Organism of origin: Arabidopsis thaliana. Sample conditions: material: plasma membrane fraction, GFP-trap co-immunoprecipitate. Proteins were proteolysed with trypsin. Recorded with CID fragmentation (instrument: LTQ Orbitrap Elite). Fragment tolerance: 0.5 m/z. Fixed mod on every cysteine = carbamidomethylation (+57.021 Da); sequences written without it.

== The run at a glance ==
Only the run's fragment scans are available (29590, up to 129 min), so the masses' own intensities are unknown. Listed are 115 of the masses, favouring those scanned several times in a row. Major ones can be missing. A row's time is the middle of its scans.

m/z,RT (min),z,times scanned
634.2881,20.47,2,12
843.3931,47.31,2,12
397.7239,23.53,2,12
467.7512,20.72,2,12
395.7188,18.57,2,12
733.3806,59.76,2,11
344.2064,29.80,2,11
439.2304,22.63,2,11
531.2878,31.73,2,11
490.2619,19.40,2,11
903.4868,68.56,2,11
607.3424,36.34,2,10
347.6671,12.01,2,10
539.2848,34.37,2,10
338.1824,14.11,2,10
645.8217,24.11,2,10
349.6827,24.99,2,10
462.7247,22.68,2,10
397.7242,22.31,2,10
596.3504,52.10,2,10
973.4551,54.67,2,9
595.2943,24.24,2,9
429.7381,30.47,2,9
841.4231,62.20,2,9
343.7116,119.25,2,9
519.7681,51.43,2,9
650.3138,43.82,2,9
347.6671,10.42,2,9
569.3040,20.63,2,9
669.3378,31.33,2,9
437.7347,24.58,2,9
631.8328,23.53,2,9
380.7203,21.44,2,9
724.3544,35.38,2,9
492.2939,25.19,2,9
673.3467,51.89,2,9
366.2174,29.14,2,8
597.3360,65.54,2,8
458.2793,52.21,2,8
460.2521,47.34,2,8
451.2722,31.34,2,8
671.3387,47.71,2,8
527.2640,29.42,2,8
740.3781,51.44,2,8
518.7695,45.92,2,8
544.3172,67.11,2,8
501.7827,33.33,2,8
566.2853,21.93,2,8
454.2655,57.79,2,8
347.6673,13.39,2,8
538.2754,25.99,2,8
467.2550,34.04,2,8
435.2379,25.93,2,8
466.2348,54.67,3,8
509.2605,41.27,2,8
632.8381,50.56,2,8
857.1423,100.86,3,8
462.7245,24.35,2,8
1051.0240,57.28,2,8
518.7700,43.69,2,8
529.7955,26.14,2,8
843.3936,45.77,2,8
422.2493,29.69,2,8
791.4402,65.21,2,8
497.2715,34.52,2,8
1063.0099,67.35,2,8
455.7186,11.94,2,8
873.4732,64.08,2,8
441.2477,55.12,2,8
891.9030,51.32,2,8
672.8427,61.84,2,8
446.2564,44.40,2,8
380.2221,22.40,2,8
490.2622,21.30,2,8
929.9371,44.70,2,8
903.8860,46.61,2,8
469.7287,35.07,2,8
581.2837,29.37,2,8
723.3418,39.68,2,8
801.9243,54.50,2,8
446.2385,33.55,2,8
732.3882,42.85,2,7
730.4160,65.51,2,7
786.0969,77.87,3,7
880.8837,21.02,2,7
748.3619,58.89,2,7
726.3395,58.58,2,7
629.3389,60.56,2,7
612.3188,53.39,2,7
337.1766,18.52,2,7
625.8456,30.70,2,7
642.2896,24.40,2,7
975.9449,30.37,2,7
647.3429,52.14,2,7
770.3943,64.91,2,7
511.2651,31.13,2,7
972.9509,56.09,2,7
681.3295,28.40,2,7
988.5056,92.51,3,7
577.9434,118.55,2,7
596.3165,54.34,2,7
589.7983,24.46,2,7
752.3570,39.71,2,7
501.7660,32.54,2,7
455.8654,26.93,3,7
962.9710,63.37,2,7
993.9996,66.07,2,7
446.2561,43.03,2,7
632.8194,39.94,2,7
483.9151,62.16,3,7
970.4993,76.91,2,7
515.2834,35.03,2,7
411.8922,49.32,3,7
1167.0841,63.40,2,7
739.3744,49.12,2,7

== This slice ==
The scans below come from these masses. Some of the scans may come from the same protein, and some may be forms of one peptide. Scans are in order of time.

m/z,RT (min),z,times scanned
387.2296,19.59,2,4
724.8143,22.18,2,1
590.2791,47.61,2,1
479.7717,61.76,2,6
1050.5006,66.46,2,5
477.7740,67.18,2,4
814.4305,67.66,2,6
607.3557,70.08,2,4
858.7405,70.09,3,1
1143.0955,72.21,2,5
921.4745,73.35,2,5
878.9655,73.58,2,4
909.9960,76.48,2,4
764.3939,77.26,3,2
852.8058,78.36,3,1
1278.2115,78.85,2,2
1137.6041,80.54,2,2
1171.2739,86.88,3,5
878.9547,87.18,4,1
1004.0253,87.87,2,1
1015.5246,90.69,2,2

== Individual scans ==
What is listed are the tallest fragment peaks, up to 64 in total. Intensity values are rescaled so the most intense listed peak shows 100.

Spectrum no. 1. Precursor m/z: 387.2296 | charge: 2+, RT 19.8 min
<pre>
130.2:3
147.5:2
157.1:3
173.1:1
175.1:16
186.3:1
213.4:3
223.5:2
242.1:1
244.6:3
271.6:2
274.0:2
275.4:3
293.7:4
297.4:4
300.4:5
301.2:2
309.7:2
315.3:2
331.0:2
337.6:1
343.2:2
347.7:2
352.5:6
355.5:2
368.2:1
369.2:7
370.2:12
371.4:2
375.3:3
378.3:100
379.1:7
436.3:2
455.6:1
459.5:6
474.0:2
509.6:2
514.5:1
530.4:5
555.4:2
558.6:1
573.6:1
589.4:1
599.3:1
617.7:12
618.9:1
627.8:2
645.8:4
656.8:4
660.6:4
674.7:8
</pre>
Proposed peptides:
1. VGSAAQIK, 0.40
2. VGSAAQLK, 0.40
The sequence fits with Ile and with Leu.
From: ATP synthase subunit alpha, chloroplastic (atpA, P56757)
Matched peaks (first sequence): {"378.3": "p-H2O²⁺", "617.7": "y(6)", "674.7": "y(7)", "459.5": "y(4)", "297.4": "b(4)-H2O", "244.6": "b(3)"}

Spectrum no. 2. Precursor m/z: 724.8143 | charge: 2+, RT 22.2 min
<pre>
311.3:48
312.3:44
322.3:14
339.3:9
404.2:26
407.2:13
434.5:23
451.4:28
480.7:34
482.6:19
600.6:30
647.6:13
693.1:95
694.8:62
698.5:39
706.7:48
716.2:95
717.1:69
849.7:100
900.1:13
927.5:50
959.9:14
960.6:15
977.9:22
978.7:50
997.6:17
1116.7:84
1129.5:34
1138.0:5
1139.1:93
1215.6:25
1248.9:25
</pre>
Proposed peptides: no reliable match

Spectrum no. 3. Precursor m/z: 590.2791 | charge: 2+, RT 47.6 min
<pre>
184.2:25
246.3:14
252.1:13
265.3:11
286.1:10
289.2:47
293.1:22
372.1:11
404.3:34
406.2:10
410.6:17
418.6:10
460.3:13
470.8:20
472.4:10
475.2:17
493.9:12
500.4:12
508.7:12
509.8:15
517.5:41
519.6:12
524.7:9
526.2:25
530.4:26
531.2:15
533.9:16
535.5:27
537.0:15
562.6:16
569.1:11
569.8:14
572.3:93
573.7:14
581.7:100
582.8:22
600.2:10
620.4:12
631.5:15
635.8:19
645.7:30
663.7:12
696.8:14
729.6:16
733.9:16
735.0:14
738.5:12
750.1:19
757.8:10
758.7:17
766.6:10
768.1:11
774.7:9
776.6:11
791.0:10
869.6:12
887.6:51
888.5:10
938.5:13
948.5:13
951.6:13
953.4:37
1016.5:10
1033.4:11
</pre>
Proposed peptides:
1. (ac)-MEITQMTGAR, 0.90
From: Protein BTR1 (BTR1, Q9LZ82)
Matched peaks: {"581.7": "p-H2O²⁺", "517.5": "b(4)", "404.3": "y(4)", "645.7": "b(5)", "535.5": "y(5)", "246.3": "y(2)", "663.7": "y(6)", "776.6": "b(6)"}

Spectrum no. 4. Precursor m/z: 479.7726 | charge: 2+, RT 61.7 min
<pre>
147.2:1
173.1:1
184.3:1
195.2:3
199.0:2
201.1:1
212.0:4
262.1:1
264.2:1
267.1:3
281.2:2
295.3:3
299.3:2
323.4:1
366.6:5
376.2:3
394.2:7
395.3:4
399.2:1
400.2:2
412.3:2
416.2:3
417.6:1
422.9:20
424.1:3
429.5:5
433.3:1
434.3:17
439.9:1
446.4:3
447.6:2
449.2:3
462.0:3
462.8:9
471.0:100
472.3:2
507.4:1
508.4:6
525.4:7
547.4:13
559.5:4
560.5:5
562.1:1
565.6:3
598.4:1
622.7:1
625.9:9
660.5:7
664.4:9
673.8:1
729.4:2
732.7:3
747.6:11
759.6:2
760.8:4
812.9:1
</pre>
Proposed peptides:
1. NPSLLPW(kyn)K, 0.90
From: Glyceraldehyde-3-phosphate dehydrogenase GAPA1, chloroplastic (GAPA1, P25856)
Matched peaks: {"471.0": "p-H2O²⁺", "422.9": "y(7)²⁺", "434.3": "y(3)", "547.4": "y(4)", "747.6": "y(6)", "525.4": "b(5)", "394.2": "b(4)-H2O", "660.5": "y(5)", "508.4": "b(5)-NH3", "195.2": "b(2)-NH3", "412.3": "b(4)"}

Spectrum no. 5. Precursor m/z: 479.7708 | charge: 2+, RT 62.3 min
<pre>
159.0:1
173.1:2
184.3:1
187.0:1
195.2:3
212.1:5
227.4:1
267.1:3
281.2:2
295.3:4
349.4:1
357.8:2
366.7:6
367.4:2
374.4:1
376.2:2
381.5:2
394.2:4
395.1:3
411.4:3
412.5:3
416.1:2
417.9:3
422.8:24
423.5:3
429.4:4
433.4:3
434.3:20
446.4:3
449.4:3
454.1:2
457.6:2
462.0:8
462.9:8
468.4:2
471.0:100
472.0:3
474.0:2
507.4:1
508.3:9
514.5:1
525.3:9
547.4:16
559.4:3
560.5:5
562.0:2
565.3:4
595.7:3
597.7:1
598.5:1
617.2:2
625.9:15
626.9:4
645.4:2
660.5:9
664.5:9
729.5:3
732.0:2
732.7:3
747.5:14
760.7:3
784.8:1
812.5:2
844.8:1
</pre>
Same precursor as scan 4. Recurring here: scan 4's b(5), y(3), y(4), y(5), y(6) and y(7)²⁺.
Proposed peptides:
1. NPSLLPW(kyn)K, 0.90
From: Glyceraldehyde-3-phosphate dehydrogenase GAPA1, chloroplastic (GAPA1, P25856)
Matched peaks: {"471.0": "p-H2O²⁺", "422.8": "y(7)²⁺", "434.3": "y(3)", "547.4": "y(4)", "747.5": "y(6)", "508.3": "b(5)-NH3", "660.5": "y(5)", "525.3": "b(5)", "212.1": "b(2)", "394.2": "b(4)-H2O", "195.2": "b(2)-NH3", "729.5": "y(6)-H2O", "812.5": "b(7)"}

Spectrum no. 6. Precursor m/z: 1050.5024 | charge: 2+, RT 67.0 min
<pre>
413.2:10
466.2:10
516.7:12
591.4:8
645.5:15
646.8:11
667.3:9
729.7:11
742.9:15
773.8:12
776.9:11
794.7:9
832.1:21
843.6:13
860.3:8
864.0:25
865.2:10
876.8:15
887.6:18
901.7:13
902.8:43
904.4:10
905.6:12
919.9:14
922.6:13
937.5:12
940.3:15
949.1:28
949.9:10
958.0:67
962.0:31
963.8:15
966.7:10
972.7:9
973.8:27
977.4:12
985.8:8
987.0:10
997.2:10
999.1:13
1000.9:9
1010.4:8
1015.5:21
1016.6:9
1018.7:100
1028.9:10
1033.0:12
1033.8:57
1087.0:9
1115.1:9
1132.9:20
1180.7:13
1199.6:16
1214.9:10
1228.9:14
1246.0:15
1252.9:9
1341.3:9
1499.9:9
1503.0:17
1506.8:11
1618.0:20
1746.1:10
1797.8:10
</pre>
Proposed peptides:
1. LMEYGNM(ox)LVMEQENVKR, 0.90
From: Ribulose bisphosphate carboxylase/oxygenase activase, chloroplastic (RCA, P10896)
Matched peaks: {"1033.8": "y(8)", "902.8": "y(7)", "1132.9": "y(9)", "645.5": "y(5)", "1246.0": "y(10)", "963.8": "b(16)²⁺", "1228.9": "y(10)-NH3", "1180.7": "b(10)-H2O", "773.8": "y(6)", "516.7": "y(4)", "1506.8": "y(12)", "1797.8": "b(15)"}

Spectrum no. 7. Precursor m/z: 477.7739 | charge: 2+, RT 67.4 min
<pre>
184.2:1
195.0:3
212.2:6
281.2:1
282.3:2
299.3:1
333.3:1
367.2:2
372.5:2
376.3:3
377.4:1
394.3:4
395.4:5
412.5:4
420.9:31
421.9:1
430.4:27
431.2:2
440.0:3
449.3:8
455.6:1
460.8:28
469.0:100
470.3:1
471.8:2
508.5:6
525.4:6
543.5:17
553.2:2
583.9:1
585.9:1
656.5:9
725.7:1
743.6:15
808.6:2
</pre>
Compared with scan 5, this peptide measures about 3.99 Da lighter. Recurring here: scan 5's b(2) and b(5). Moved by the same mass: scan 5's b(7) to 808.6, y(3) to 430.4, y(4) to 543.5, y(5) to 656.5, y(6) to 743.6.
Proposed peptides:
1. NPSLLPWK, 0.99
From: Glyceraldehyde-3-phosphate dehydrogenase GAPA1, chloroplastic (GAPA1, P25856)
Matched peaks: {"469.0": "p-H2O²⁺", "420.9": "y(7)²⁺", "430.4": "y(3)", "543.5": "y(4)", "743.6": "y(6)", "656.5": "y(5)", "508.5": "b(5)-NH3", "212.2": "b(2)", "525.4": "b(5)", "395.4": "b(4)-NH3", "394.3": "b(4)-H2O", "431.2": "y(3) isotope", "808.6": "b(7)", "333.3": "y(2)"}

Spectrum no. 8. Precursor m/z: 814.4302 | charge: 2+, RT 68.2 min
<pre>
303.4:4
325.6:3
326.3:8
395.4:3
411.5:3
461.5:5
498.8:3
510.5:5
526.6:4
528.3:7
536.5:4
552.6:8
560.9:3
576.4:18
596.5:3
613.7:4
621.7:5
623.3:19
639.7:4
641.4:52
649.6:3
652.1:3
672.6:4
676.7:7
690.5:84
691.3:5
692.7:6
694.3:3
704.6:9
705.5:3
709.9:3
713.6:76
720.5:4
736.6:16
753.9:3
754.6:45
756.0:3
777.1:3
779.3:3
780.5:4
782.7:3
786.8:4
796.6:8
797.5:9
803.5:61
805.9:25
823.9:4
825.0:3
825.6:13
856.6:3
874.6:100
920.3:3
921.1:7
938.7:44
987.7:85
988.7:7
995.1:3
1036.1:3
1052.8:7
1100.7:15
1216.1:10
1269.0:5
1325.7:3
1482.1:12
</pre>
Proposed peptides:
1. DSPLDIIAINDTGGVK, 0.99
From: Glyceraldehyde-3-phosphate dehydrogenase GAPA1, chloroplastic (GAPA1, P25856)
Matched peaks: {"874.6": "y(9)", "987.7": "y(10)", "690.5": "y(7)", "713.6": "y(14)²⁺", "803.5": "y(8)", "641.4": "b(6)", "754.6": "b(7)", "938.7": "b(9)", "805.9": "p-H2O²⁺", "623.3": "b(6)-H2O", "576.4": "y(6)", "736.6": "b(7)-H2O", "1100.7": "y(11)", "825.6": "b(8)", "704.6": "y(14)-H2O²⁺", "797.5": "a(8)", "528.3": "b(5)", "988.7": "y(10) isotope", "1052.8": "b(10)", "691.3": "y(7) isotope", "461.5": "y(5)", "672.6": "y(7)-H2O", "303.4": "y(3)", "395.4": "b(4)-H2O", "1325.7": "b(13)", "856.6": "y(9)-H2O"}

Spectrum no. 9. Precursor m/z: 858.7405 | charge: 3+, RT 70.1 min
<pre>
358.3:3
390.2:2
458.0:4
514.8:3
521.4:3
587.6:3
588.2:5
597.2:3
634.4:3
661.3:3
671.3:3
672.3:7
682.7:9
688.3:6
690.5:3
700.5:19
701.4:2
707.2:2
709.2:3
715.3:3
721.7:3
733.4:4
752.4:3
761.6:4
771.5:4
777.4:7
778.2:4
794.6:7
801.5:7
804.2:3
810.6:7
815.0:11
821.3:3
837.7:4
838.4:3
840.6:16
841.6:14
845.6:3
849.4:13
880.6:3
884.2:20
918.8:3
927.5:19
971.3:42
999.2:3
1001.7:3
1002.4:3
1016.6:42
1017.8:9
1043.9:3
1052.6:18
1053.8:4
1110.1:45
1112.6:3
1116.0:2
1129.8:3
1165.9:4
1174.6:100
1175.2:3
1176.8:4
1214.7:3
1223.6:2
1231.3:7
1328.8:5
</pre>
Proposed peptides:
1. ILEDYSSFSVQEVSEEAKEAGEK, 0.99
From: Protein EARLY-RESPONSIVE TO DEHYDRATION 7, chloroplastic (ERD7, O48832)
Matched peaks: {"1174.6": "y(21)²⁺", "1110.1": "y(20)²⁺", "971.3": "y(18)²⁺", "884.2": "y(16)²⁺", "927.5": "y(17)²⁺ or a(8)", "1052.6": "y(19)²⁺", "810.6": "y(15)²⁺", "1231.3": "y(22)²⁺", "661.3": "y(6)", "1214.7": "b(22)²⁺", "634.4": "b(5)"}

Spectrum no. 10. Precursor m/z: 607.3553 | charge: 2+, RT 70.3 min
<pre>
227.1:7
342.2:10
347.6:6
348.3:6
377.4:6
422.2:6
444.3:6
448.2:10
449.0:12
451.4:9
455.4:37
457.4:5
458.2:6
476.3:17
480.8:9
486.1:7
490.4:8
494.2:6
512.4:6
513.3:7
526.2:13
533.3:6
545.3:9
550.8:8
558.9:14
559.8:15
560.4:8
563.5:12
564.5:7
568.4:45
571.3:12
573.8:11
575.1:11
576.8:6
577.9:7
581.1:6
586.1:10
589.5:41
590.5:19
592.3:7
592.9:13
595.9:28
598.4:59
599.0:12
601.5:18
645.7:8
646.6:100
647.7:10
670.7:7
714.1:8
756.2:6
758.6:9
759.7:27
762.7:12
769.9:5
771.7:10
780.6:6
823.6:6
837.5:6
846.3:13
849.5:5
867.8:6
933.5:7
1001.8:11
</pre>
Proposed peptides:
1. IRNALGLSQNK, 0.98
From: Uncharacterized protein (AXX17_At1g42920, A0A178W972)
Matched peaks: {"646.6": "y(6)", "598.4": "p-H2O²⁺", "568.4": "b(5)", "589.5": "y(5)", "455.4": "b(4)", "759.7": "y(7)", "590.5": "y(5) isotope", "476.3": "y(4)", "647.7": "y(6) isotope"}

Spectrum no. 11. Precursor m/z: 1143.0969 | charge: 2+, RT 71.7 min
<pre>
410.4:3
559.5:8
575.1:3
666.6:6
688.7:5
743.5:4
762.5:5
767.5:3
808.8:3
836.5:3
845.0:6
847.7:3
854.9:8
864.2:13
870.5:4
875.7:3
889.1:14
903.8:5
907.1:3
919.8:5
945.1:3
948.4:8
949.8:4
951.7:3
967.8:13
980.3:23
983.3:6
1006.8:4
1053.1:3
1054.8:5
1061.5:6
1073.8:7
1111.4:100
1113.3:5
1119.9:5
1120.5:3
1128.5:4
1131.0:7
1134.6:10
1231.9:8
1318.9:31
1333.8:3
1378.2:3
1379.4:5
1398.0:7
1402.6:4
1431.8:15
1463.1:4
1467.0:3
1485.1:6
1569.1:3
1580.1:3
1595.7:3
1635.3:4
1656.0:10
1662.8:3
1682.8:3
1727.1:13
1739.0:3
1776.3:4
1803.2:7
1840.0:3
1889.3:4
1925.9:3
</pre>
Proposed peptides:
1. VGVAGVM(ox)SHISTGGGASLELLEGK, 0.99
From: Phosphoglycerate kinase 1, chloroplastic (PGK1, Q9LD57) (or a close relative)
Matched peaks: {"1318.9": "y(14)", "980.3": "y(20)²⁺", "1431.8": "y(15)", "967.8": "b(10)", "864.2": "b(19)²⁺", "1727.1": "b(19)", "1656.0": "y(17)", "559.5": "y(5)", "1231.9": "y(13)", "1131.0": "y(12)", "1803.2": "y(18)", "1398.0": "b(16)", "1073.8": "y(11)", "1485.1": "b(17)", "688.7": "y(6)", "1054.8": "b(11)", "949.8": "b(10)-H2O", "836.5": "b(9)-H2O", "1569.1": "y(16)", "1467.0": "b(17)-H2O", "1580.1": "b(18)-H2O"}

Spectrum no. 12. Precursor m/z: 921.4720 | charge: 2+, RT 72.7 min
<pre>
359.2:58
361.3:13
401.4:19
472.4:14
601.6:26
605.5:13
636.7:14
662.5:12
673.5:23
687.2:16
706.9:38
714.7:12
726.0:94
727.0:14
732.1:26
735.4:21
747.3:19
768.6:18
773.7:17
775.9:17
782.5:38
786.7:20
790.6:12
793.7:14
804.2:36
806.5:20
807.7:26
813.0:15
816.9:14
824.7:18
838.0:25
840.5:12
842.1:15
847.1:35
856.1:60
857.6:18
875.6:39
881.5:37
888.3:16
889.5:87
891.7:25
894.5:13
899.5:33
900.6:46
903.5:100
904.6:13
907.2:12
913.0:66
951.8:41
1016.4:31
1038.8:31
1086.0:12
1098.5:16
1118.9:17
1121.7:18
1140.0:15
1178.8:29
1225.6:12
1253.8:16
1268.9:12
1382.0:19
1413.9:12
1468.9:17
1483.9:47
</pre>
Proposed peptides:
1. VGVAGVMSHISTGGGASLEL, 0.55
From: Phosphoglycerate kinase 1, chloroplastic (PGK1, Q9LD57) (or a close relative), if the peptide is right
Matched peaks: {"856.1": "b(19)²⁺", "951.8": "b(10)", "1038.8": "b(11)", "1178.8": "b(13)-H2O", "891.7": "y(10)", "673.5": "a(8)", "1382.0": "b(16)", "1121.7": "b(12)-H2O", "1468.9": "b(17)", "1253.8": "b(14)"}

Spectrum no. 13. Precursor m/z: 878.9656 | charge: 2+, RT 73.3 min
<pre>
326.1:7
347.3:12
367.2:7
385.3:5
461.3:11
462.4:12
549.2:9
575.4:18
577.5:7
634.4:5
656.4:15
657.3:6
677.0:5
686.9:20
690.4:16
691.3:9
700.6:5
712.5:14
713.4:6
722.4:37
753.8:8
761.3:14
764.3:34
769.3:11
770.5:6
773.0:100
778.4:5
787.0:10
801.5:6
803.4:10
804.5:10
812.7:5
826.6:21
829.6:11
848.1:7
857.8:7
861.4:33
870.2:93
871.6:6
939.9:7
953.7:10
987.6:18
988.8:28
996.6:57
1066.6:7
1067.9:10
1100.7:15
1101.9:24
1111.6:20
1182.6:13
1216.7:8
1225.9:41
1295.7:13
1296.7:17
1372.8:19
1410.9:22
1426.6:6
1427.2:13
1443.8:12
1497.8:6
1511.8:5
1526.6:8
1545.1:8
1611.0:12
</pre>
Proposed peptides:
1. KDSPLDIIAIN(deam)DTGGVK, 0.55
From: Glyceraldehyde-3-phosphate dehydrogenase GAPA1, chloroplastic (GAPA1, P25856), if the peptide is right
Matched peaks: {"870.2": "p-H2O²⁺", "988.8": "y(10)", "1101.9": "y(11)", "1296.7": "b(12)", "656.4": "b(6)", "1427.2": "y(14)", "1611.0": "b(16)", "461.3": "y(5)", "953.7": "b(9)", "804.5": "y(8)", "1216.7": "y(12)", "857.8": "y(9)-H2O", "657.3": "b(6) isotope", "1511.8": "b(15)"}

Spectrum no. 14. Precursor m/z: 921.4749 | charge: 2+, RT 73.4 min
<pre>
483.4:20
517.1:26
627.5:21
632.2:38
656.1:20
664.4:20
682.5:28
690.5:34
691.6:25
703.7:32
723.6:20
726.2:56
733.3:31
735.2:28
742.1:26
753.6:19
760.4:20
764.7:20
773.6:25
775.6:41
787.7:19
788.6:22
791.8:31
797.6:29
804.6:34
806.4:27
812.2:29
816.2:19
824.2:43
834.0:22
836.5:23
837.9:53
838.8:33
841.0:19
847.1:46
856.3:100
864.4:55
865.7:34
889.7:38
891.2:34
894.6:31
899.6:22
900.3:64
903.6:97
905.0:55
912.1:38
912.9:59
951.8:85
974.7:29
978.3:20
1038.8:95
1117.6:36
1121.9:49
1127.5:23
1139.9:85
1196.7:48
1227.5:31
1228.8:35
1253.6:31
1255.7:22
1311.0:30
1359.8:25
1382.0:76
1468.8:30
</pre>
Proposed peptides:
1. VGVAGVMSHISTGGGASLEL, 0.99
From: Phosphoglycerate kinase 1, chloroplastic (PGK1, Q9LD57) (or a close relative)
Matched peaks: {"856.3": "b(19)²⁺", "1038.8": "b(11)", "951.8": "b(10)", "1139.9": "b(12)", "1382.0": "b(16)", "912.9": "p-H2O²⁺", "1196.7": "b(13)", "1228.8": "y(13)", "804.6": "y(9)", "703.7": "y(8)", "1311.0": "b(15)", "1468.8": "b(17)", "735.2": "b(17)²⁺", "1359.8": "y(14)", "627.5": "b(14)²⁺", "656.1": "b(15)²⁺", "483.4": "b(6)"}

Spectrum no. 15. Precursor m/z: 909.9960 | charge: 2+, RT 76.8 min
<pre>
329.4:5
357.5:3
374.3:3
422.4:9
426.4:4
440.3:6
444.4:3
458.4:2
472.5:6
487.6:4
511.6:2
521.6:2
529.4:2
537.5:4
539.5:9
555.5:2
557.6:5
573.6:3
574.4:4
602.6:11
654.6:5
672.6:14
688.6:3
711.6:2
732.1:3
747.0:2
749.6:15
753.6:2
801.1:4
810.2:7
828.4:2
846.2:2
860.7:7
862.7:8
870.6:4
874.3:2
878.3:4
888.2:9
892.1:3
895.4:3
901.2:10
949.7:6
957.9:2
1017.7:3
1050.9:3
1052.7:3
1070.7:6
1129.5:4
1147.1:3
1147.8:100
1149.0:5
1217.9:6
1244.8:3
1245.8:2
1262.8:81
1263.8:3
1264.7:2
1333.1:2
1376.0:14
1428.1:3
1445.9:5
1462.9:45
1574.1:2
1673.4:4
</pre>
Proposed peptides:
1. VTGVSIDPTSLFDIQVK, 0.99
From: Alpha-glucan phosphorylase 2, cytosolic (PHS2, Q9SD76)
Matched peaks: {"1147.8": "y(10)", "1262.8": "y(11)", "1462.9": "y(13)", "749.6": "y(6)", "672.6": "b(7)", "1376.0": "y(12)", "602.6": "y(5)", "901.2": "p-H2O²⁺", "539.5": "b(6)-H2O", "862.7": "y(7)", "860.7": "y(16)²⁺", "810.2": "y(15)²⁺", "949.7": "y(8)", "1070.7": "b(11)", "1217.9": "b(12)", "654.6": "b(7)-H2O", "1149.0": "y(10) isotope", "557.6": "b(6)", "329.4": "a(4)", "426.4": "b(5)-H2O", "870.6": "b(9)", "487.6": "y(4)", "1428.1": "b(14)-H2O", "1263.8": "y(11) isotope", "444.4": "b(5)", "1052.7": "b(11)-H2O", "1050.9": "y(9)", "732.1": "y(13)²⁺", "1244.8": "y(11)-H2O", "688.6": "y(12)²⁺"}

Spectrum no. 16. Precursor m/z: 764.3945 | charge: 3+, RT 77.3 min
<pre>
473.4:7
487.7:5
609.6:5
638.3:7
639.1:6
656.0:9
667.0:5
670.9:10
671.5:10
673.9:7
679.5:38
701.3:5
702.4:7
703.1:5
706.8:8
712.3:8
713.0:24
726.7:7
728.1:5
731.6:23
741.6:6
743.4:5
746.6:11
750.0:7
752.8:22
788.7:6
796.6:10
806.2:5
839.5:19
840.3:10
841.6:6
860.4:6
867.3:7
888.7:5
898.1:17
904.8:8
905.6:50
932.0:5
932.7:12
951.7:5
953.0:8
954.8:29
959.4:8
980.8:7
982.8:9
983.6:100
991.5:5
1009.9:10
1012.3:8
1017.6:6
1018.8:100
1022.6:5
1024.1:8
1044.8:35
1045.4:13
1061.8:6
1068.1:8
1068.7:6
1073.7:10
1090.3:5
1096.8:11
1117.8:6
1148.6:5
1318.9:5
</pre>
Proposed peptides: unassigned

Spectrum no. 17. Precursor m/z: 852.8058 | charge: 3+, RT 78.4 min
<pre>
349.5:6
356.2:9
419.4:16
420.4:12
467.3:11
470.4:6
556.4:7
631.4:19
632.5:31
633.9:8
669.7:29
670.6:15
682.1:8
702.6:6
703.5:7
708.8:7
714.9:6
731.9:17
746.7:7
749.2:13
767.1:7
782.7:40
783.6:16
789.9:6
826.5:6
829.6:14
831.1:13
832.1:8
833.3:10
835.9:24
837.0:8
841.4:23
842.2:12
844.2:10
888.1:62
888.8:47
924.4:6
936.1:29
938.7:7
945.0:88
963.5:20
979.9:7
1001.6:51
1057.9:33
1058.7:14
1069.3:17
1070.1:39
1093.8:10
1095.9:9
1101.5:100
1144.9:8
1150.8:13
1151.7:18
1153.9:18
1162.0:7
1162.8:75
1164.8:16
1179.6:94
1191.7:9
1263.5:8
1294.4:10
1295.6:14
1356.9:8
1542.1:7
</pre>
Proposed peptides:
1. AKGVSLLLPTDVVVADKFAPDAN(deam)SK, 0.45
From: Phosphoglycerate kinase 1, chloroplastic (PGK1, Q9LD57), if the peptide is right
Matched peaks: {"1101.5": "y(21)²⁺", "1179.6": "y(23)²⁺", "945.0": "y(18)²⁺", "888.1": "y(17)²⁺", "782.7": "b(8)", "1057.9": "y(20)²⁺", "632.5": "y(6)", "669.7": "b(7)", "963.5": "b(19)²⁺", "1069.3": "b(21)²⁺", "783.6": "b(8) isotope", "1164.8": "y(11)", "670.6": "b(7) isotope", "829.6": "y(24)³⁺", "1150.8": "y(22)²⁺", "1093.8": "y(10)", "356.2": "b(4)", "1095.9": "b(11) or b(22)-H2O²⁺", "682.1": "y(13)²⁺", "703.5": "y(7)", "556.4": "b(6)", "349.5": "y(3)"}

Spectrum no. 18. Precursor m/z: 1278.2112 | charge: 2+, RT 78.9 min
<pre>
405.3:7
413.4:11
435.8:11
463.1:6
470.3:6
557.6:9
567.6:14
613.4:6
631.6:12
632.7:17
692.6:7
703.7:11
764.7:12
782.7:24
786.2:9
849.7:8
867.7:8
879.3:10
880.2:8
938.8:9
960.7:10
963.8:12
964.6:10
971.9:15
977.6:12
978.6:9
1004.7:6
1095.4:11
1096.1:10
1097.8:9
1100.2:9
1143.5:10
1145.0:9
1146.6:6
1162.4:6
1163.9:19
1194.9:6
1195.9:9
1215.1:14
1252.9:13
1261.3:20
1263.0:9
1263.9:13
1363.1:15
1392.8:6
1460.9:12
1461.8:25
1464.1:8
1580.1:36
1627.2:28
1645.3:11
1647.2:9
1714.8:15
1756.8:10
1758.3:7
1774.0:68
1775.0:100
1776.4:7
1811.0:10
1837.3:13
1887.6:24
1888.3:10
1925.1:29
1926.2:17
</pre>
Proposed peptides:
1. AKGVSLLLPTDVVVADKFAPDANSK, 0.90
From: Phosphoglycerate kinase 1, chloroplastic (PGK1, Q9LD57)
Matched peaks: {"1774.0": "y(17)", "1925.1": "b(19)", "782.7": "b(8)", "1163.9": "y(11)", "1926.2": "b(19) isotope", "1837.3": "b(18)-NH3", "1460.9": "y(14)", "631.6": "y(6)", "963.8": "b(10)-NH3", "977.6": "y(9)", "764.7": "b(8)-H2O", "960.7": "y(9)-NH3", "978.6": "y(9) isotope", "1263.0": "y(12)", "849.7": "y(8)", "1464.1": "b(15)", "613.4": "y(6)-H2O", "1194.9": "b(12)", "1392.8": "b(14)", "1146.6": "y(11)-NH3"}

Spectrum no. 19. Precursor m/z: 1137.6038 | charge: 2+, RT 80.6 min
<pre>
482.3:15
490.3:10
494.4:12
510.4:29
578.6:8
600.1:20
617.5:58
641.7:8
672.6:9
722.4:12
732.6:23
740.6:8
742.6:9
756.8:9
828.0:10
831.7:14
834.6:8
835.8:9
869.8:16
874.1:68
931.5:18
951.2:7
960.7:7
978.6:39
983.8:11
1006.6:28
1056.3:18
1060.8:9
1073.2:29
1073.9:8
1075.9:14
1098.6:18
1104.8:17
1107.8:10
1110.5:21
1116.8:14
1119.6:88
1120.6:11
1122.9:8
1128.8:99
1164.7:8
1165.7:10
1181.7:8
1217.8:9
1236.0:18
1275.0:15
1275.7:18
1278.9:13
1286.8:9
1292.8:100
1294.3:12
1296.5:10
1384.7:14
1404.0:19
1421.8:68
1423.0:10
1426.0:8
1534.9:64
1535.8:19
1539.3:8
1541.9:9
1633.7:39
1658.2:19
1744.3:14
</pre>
Proposed peptides:
1. ELGIDIVIEGTGVFVDREGAGK, 0.99
From: Glyceraldehyde-3-phosphate dehydrogenase GAPA1, chloroplastic (GAPA1, P25856)
Matched peaks: {"1292.8": "y(13)", "1128.8": "p-H2O²⁺", "1421.8": "y(14)", "874.1": "y(17)²⁺", "1534.9": "y(15)", "617.5": "y(6)", "1633.7": "y(16)", "978.6": "y(9)", "1073.2": "y(21)²⁺", "510.4": "b(5)-H2O", "732.6": "y(7)", "1535.8": "y(15) isotope", "1116.8": "y(11)-H2O", "831.7": "y(8)", "1278.9": "b(13)-H2O", "722.4": "b(7)-H2O", "835.8": "b(8)-H2O", "1217.8": "y(12)-H2O", "740.6": "b(7)", "1426.0": "b(14)-H2O", "641.7": "b(6)", "1122.9": "b(11)-H2O", "960.7": "y(9)-H2O"}

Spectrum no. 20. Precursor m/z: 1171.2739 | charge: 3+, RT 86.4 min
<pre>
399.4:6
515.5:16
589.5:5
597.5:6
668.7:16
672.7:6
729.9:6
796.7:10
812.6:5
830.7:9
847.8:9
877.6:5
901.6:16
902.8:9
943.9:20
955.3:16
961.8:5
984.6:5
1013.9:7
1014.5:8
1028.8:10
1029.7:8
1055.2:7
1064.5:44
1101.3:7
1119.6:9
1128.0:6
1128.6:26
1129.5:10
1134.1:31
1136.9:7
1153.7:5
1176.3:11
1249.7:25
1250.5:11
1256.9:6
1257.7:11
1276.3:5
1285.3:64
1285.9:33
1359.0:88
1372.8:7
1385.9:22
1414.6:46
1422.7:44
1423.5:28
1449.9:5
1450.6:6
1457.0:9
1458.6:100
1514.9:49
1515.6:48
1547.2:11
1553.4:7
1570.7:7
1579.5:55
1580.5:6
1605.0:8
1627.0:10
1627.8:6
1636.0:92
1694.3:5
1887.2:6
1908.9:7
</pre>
Proposed peptides:
1. LKLELAQFAELEAFSQFSSDLDKATQNQLAR, 0.99
From: ATP synthase subunit alpha, chloroplastic (atpA, P56757)
Matched peaks: {"1458.6": "y(26)²⁺", "1636.0": "y(29)²⁺", "1359.0": "y(24)²⁺", "1285.3": "y(23)²⁺", "1579.5": "y(28)²⁺", "1514.9": "y(27)²⁺", "1422.7": "y(25)²⁺", "1064.5": "y(19)²⁺", "1249.7": "y(22)²⁺", "1385.9": "b(12)", "943.9": "b(8)", "515.5": "y(9)²⁺", "955.3": "y(17)²⁺", "668.7": "b(6)", "901.6": "y(8)", "1257.7": "y(11)", "1547.2": "y(14)", "1028.8": "y(18)²⁺", "1627.0": "y(29)-H2O²⁺", "796.7": "b(7)", "830.7": "y(7)", "1457.0": "b(13)", "847.8": "y(15)²⁺", "902.8": "y(8) isotope", "1014.5": "b(9)", "1372.8": "y(12)", "1908.9": "y(17)", "1055.2": "y(19)-H2O²⁺", "1570.7": "y(28)-H2O²⁺", "597.5": "b(5)", "1256.9": "b(11)", "812.6": "y(7)-H2O", "1276.3": "y(23)-H2O²⁺"}

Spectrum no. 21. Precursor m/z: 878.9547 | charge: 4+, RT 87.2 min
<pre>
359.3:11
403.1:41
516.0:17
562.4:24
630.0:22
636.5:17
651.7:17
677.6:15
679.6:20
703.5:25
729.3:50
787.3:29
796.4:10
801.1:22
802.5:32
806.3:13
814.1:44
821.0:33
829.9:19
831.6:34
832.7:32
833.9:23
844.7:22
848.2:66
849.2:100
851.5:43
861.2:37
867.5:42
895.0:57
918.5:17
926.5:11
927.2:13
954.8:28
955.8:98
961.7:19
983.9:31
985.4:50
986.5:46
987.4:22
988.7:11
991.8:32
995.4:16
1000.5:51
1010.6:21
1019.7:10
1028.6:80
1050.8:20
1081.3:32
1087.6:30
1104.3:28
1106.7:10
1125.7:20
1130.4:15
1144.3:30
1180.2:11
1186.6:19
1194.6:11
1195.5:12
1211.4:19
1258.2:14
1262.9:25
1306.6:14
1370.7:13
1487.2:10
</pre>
Proposed peptides:
1. LKLELAQFAELEAFSQFSSDLDKATQN(deam)QLAR, 0.35
2. LKLELAQFAELEAFSQFSSDLDKATQNQ(deam)LAR, 0.20
3. LKLELAQFAELEAFSQFSSDLDKATQ(deam)NQLAR, 0.15
4. LKLELAQFAELEAFSQFSSDLDKATQNQLAR at M+1, 0.05
From: ATP synthase subunit alpha, chloroplastic (atpA, P56757), if the peptide is right
Matched peaks (first sequence): {"955.8": "y(17)²⁺", "848.2": "y(15)²⁺", "895.0": "b(24)³⁺", "729.3": "b(13)²⁺", "831.6": "y(7)", "802.5": "b(14)²⁺", "983.9": "b(17)²⁺", "630.0": "y(11)²⁺", "1010.6": "y(27)³⁺", "1125.7": "b(10)-H2O", "516.0": "y(9)²⁺", "1306.6": "b(23)²⁺", "359.3": "y(3)", "926.5": "b(8)-NH3", "796.4": "b(7)"}

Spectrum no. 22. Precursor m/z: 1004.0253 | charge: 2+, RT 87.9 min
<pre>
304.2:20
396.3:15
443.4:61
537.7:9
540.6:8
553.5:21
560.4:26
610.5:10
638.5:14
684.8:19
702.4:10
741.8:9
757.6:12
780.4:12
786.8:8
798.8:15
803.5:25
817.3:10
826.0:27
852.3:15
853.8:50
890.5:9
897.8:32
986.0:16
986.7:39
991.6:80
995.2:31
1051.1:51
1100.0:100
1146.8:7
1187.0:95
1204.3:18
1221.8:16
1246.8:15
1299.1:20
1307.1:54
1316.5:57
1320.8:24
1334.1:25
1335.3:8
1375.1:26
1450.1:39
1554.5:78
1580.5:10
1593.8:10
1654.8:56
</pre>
Proposed peptides:
1. GPGTTMEFSVTLVEQLLGK, 0.90
From: Protein DJ-1 homolog B (DJ1B, Q9MAH3)
Matched peaks: {"1100.0": "y(10)", "1187.0": "y(11)", "1450.1": "b(14)", "995.2": "p-H2O²⁺", "803.5": "b(8)-H2O", "1334.1": "y(12)", "1320.8": "b(13)", "1221.8": "b(12)", "396.3": "b(5)-H2O", "1335.3": "y(12) isotope", "786.8": "y(7)", "540.6": "y(5)-H2O"}

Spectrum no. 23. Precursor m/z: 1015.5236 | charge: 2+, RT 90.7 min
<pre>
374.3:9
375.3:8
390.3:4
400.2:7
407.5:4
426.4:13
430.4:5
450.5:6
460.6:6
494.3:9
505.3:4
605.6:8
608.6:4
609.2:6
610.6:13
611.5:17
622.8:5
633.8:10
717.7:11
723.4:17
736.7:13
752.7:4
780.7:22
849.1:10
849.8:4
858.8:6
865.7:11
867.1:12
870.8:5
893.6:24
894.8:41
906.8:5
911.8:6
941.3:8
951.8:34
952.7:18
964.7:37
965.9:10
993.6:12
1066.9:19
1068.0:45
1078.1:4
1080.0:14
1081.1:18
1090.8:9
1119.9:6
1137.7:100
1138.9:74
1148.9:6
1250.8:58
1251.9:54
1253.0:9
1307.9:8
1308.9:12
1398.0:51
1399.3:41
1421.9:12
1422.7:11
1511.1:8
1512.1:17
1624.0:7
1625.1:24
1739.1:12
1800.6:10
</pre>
Proposed peptides:
1. KYDILFIADEVICAFGR, 0.99
From: Gamma-aminobutyrate transaminase POP2, mitochondrial (POP2, Q94CE5)
Matched peaks: {"1137.7": "y(10)", "1138.9": "y(10) isotope", "1250.8": "y(11)", "1251.9": "y(11) isotope", "1398.0": "y(12)", "964.7": "b(8)", "951.8": "y(8)", "893.6": "b(7)", "780.7": "b(6)", "1066.9": "y(9)", "952.7": "y(8) isotope", "723.4": "y(6)", "1080.0": "b(9)", "610.6": "y(5)", "1739.1": "y(15)", "865.7": "a(7)", "965.9": "b(8) isotope", "633.8": "b(5)", "1511.1": "y(13)", "1307.9": "b(11)", "605.6": "a(5)", "1119.9": "y(10)-H2O", "450.5": "y(4)", "407.5": "b(3)", "752.7": "a(6)", "390.3": "b(3)-NH3"}

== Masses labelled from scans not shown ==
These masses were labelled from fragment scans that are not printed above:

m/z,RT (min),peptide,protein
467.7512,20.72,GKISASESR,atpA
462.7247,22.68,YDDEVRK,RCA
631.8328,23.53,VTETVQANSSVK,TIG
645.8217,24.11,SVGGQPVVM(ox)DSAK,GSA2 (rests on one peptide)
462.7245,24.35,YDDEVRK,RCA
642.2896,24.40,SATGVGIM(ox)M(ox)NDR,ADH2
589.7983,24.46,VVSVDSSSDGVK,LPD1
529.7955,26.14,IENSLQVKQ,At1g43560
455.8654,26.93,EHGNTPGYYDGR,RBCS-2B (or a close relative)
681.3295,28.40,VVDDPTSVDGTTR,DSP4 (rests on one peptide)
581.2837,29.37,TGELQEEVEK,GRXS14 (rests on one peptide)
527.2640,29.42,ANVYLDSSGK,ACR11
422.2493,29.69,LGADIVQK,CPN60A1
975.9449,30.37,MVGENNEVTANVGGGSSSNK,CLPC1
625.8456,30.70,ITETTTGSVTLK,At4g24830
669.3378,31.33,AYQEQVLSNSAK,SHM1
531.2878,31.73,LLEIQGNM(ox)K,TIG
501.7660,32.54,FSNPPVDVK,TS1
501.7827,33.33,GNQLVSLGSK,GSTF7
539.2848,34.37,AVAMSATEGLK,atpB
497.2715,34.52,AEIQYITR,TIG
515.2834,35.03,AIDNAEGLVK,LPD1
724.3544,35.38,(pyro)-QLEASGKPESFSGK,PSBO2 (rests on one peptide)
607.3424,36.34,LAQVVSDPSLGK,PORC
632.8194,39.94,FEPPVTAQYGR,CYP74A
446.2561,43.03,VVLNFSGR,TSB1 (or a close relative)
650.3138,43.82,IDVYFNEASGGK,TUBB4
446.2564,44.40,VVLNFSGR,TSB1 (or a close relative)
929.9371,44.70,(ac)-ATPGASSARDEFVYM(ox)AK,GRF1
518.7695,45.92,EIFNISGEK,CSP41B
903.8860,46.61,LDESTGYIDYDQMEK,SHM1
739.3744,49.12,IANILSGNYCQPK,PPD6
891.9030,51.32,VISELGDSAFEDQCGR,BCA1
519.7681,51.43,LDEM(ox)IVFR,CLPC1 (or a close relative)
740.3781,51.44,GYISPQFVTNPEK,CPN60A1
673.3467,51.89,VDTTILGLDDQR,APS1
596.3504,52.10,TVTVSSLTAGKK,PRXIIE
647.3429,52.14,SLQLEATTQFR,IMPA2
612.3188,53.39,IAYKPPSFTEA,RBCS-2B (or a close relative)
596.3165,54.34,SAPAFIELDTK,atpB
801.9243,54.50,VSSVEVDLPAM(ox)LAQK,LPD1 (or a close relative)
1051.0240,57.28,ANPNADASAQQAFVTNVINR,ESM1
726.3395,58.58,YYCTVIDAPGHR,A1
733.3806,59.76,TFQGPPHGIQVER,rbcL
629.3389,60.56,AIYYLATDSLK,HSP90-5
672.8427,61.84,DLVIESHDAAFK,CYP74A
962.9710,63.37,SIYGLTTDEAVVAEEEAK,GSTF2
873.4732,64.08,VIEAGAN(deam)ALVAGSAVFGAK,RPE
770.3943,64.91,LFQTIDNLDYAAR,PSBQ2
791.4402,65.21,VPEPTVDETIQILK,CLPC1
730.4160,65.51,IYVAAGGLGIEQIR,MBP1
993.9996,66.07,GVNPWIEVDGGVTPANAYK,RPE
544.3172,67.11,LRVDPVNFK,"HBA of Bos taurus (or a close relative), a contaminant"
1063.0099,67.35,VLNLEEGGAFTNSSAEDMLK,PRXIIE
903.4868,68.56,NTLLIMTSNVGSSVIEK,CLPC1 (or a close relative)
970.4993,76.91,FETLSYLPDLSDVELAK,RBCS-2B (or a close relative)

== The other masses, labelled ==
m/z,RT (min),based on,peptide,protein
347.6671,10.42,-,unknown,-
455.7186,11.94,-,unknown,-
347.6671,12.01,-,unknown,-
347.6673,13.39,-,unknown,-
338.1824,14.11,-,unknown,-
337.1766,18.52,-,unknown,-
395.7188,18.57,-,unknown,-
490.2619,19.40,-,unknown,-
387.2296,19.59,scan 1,VGSAAQIK (I or L uncertain),atpA
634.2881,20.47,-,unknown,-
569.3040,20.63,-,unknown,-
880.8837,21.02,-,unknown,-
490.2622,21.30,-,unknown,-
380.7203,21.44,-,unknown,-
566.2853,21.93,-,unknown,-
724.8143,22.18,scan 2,unknown,-
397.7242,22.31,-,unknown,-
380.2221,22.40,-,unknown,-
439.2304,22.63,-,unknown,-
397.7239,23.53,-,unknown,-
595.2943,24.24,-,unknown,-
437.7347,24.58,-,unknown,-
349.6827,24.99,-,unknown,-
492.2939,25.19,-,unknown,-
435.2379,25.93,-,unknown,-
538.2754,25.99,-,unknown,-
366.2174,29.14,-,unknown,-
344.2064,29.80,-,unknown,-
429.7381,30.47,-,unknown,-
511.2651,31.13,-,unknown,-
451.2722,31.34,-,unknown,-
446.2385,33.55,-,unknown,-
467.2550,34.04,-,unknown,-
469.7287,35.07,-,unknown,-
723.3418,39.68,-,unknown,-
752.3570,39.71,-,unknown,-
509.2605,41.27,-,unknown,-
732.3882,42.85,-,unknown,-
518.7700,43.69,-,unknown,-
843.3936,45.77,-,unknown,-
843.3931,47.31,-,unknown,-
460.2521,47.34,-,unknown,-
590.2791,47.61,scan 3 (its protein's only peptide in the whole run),(ac)-MEITQMTGAR,BTR1 (rests on one peptide)
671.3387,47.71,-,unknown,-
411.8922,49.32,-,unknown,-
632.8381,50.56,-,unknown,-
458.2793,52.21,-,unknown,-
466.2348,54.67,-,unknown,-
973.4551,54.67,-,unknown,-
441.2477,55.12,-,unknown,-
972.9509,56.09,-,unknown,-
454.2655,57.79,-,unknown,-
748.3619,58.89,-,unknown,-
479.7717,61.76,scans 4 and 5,NPSLLPW(kyn)K,GAPA1
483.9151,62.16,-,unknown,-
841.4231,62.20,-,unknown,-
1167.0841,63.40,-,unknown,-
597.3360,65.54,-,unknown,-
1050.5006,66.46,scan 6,LMEYGNM(ox)LVMEQENVKR,RCA
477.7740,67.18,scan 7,NPSLLPWK,GAPA1
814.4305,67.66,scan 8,DSPLDIIAINDTGGVK,GAPA1
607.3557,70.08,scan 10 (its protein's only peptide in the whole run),IRNALGLSQNK,Uncharacterized protein (A0A178W972) (rests on one peptide)
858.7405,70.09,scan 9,ILEDYSSFSVQEVSEEAKEAGEK,ERD7
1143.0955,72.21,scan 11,VGVAGVM(ox)SHISTGGGASLELLEGK,PGK1 (or a close relative)
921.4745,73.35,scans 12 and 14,VGVAGVMSHISTGGGASLEL,PGK1 (or a close relative)
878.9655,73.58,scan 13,KDSPLDIIAIN(deam)DTGGVK (uncertain),"GAPA1, if the peptide is right"
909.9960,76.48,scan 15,VTGVSIDPTSLFDIQVK,PHS2
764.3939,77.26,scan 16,unknown,-
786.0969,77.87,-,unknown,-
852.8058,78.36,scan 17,AKGVSLLLPTDVVVADKFAPDAN(deam)SK (only a guess),"PGK1, if the peptide is right"
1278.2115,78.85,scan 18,AKGVSLLLPTDVVVADKFAPDANSK,PGK1
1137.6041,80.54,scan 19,ELGIDIVIEGTGVFVDREGAGK,GAPA1
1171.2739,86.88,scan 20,LKLELAQFAELEAFSQFSSDLDKATQNQLAR,atpA
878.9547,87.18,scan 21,LKLELAQFAELEAFSQFSSDLDKATQN(deam)QLAR (only a guess),"atpA, if the peptide is right"
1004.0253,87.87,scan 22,GPGTTMEFSVTLVEQLLGK,DJ1B
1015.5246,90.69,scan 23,KYDILFIADEVICAFGR,POP2
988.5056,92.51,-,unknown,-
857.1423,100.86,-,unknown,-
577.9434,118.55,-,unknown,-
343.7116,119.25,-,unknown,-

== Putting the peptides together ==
- Scans 1 and 20: 2 peptides of ATP synthase subunit alpha, chloroplastic (atpA, P56757). These scans cover residues 367-374 and 383-413 of its 507 residues. Scan 21 may belong here too.
- Scans 4, 5, 7, 8 and 19: 3 peptides of Glyceraldehyde-3-phosphate dehydrogenase GAPA1, chloroplastic (GAPA1, P25856). These scans cover residues 85-100 and 141-170 of its 396 residues. Scan 13 may belong here too.
- Scans 11, 14 and 18: 3 peptides of Phosphoglycerate kinase 1, chloroplastic (PGK1, Q9LD57). These scans cover residues 335-359 and 442-465 of its 481 residues. 2 of the peptides could also come from a close relative. Scans 12 and 17 may belong here too.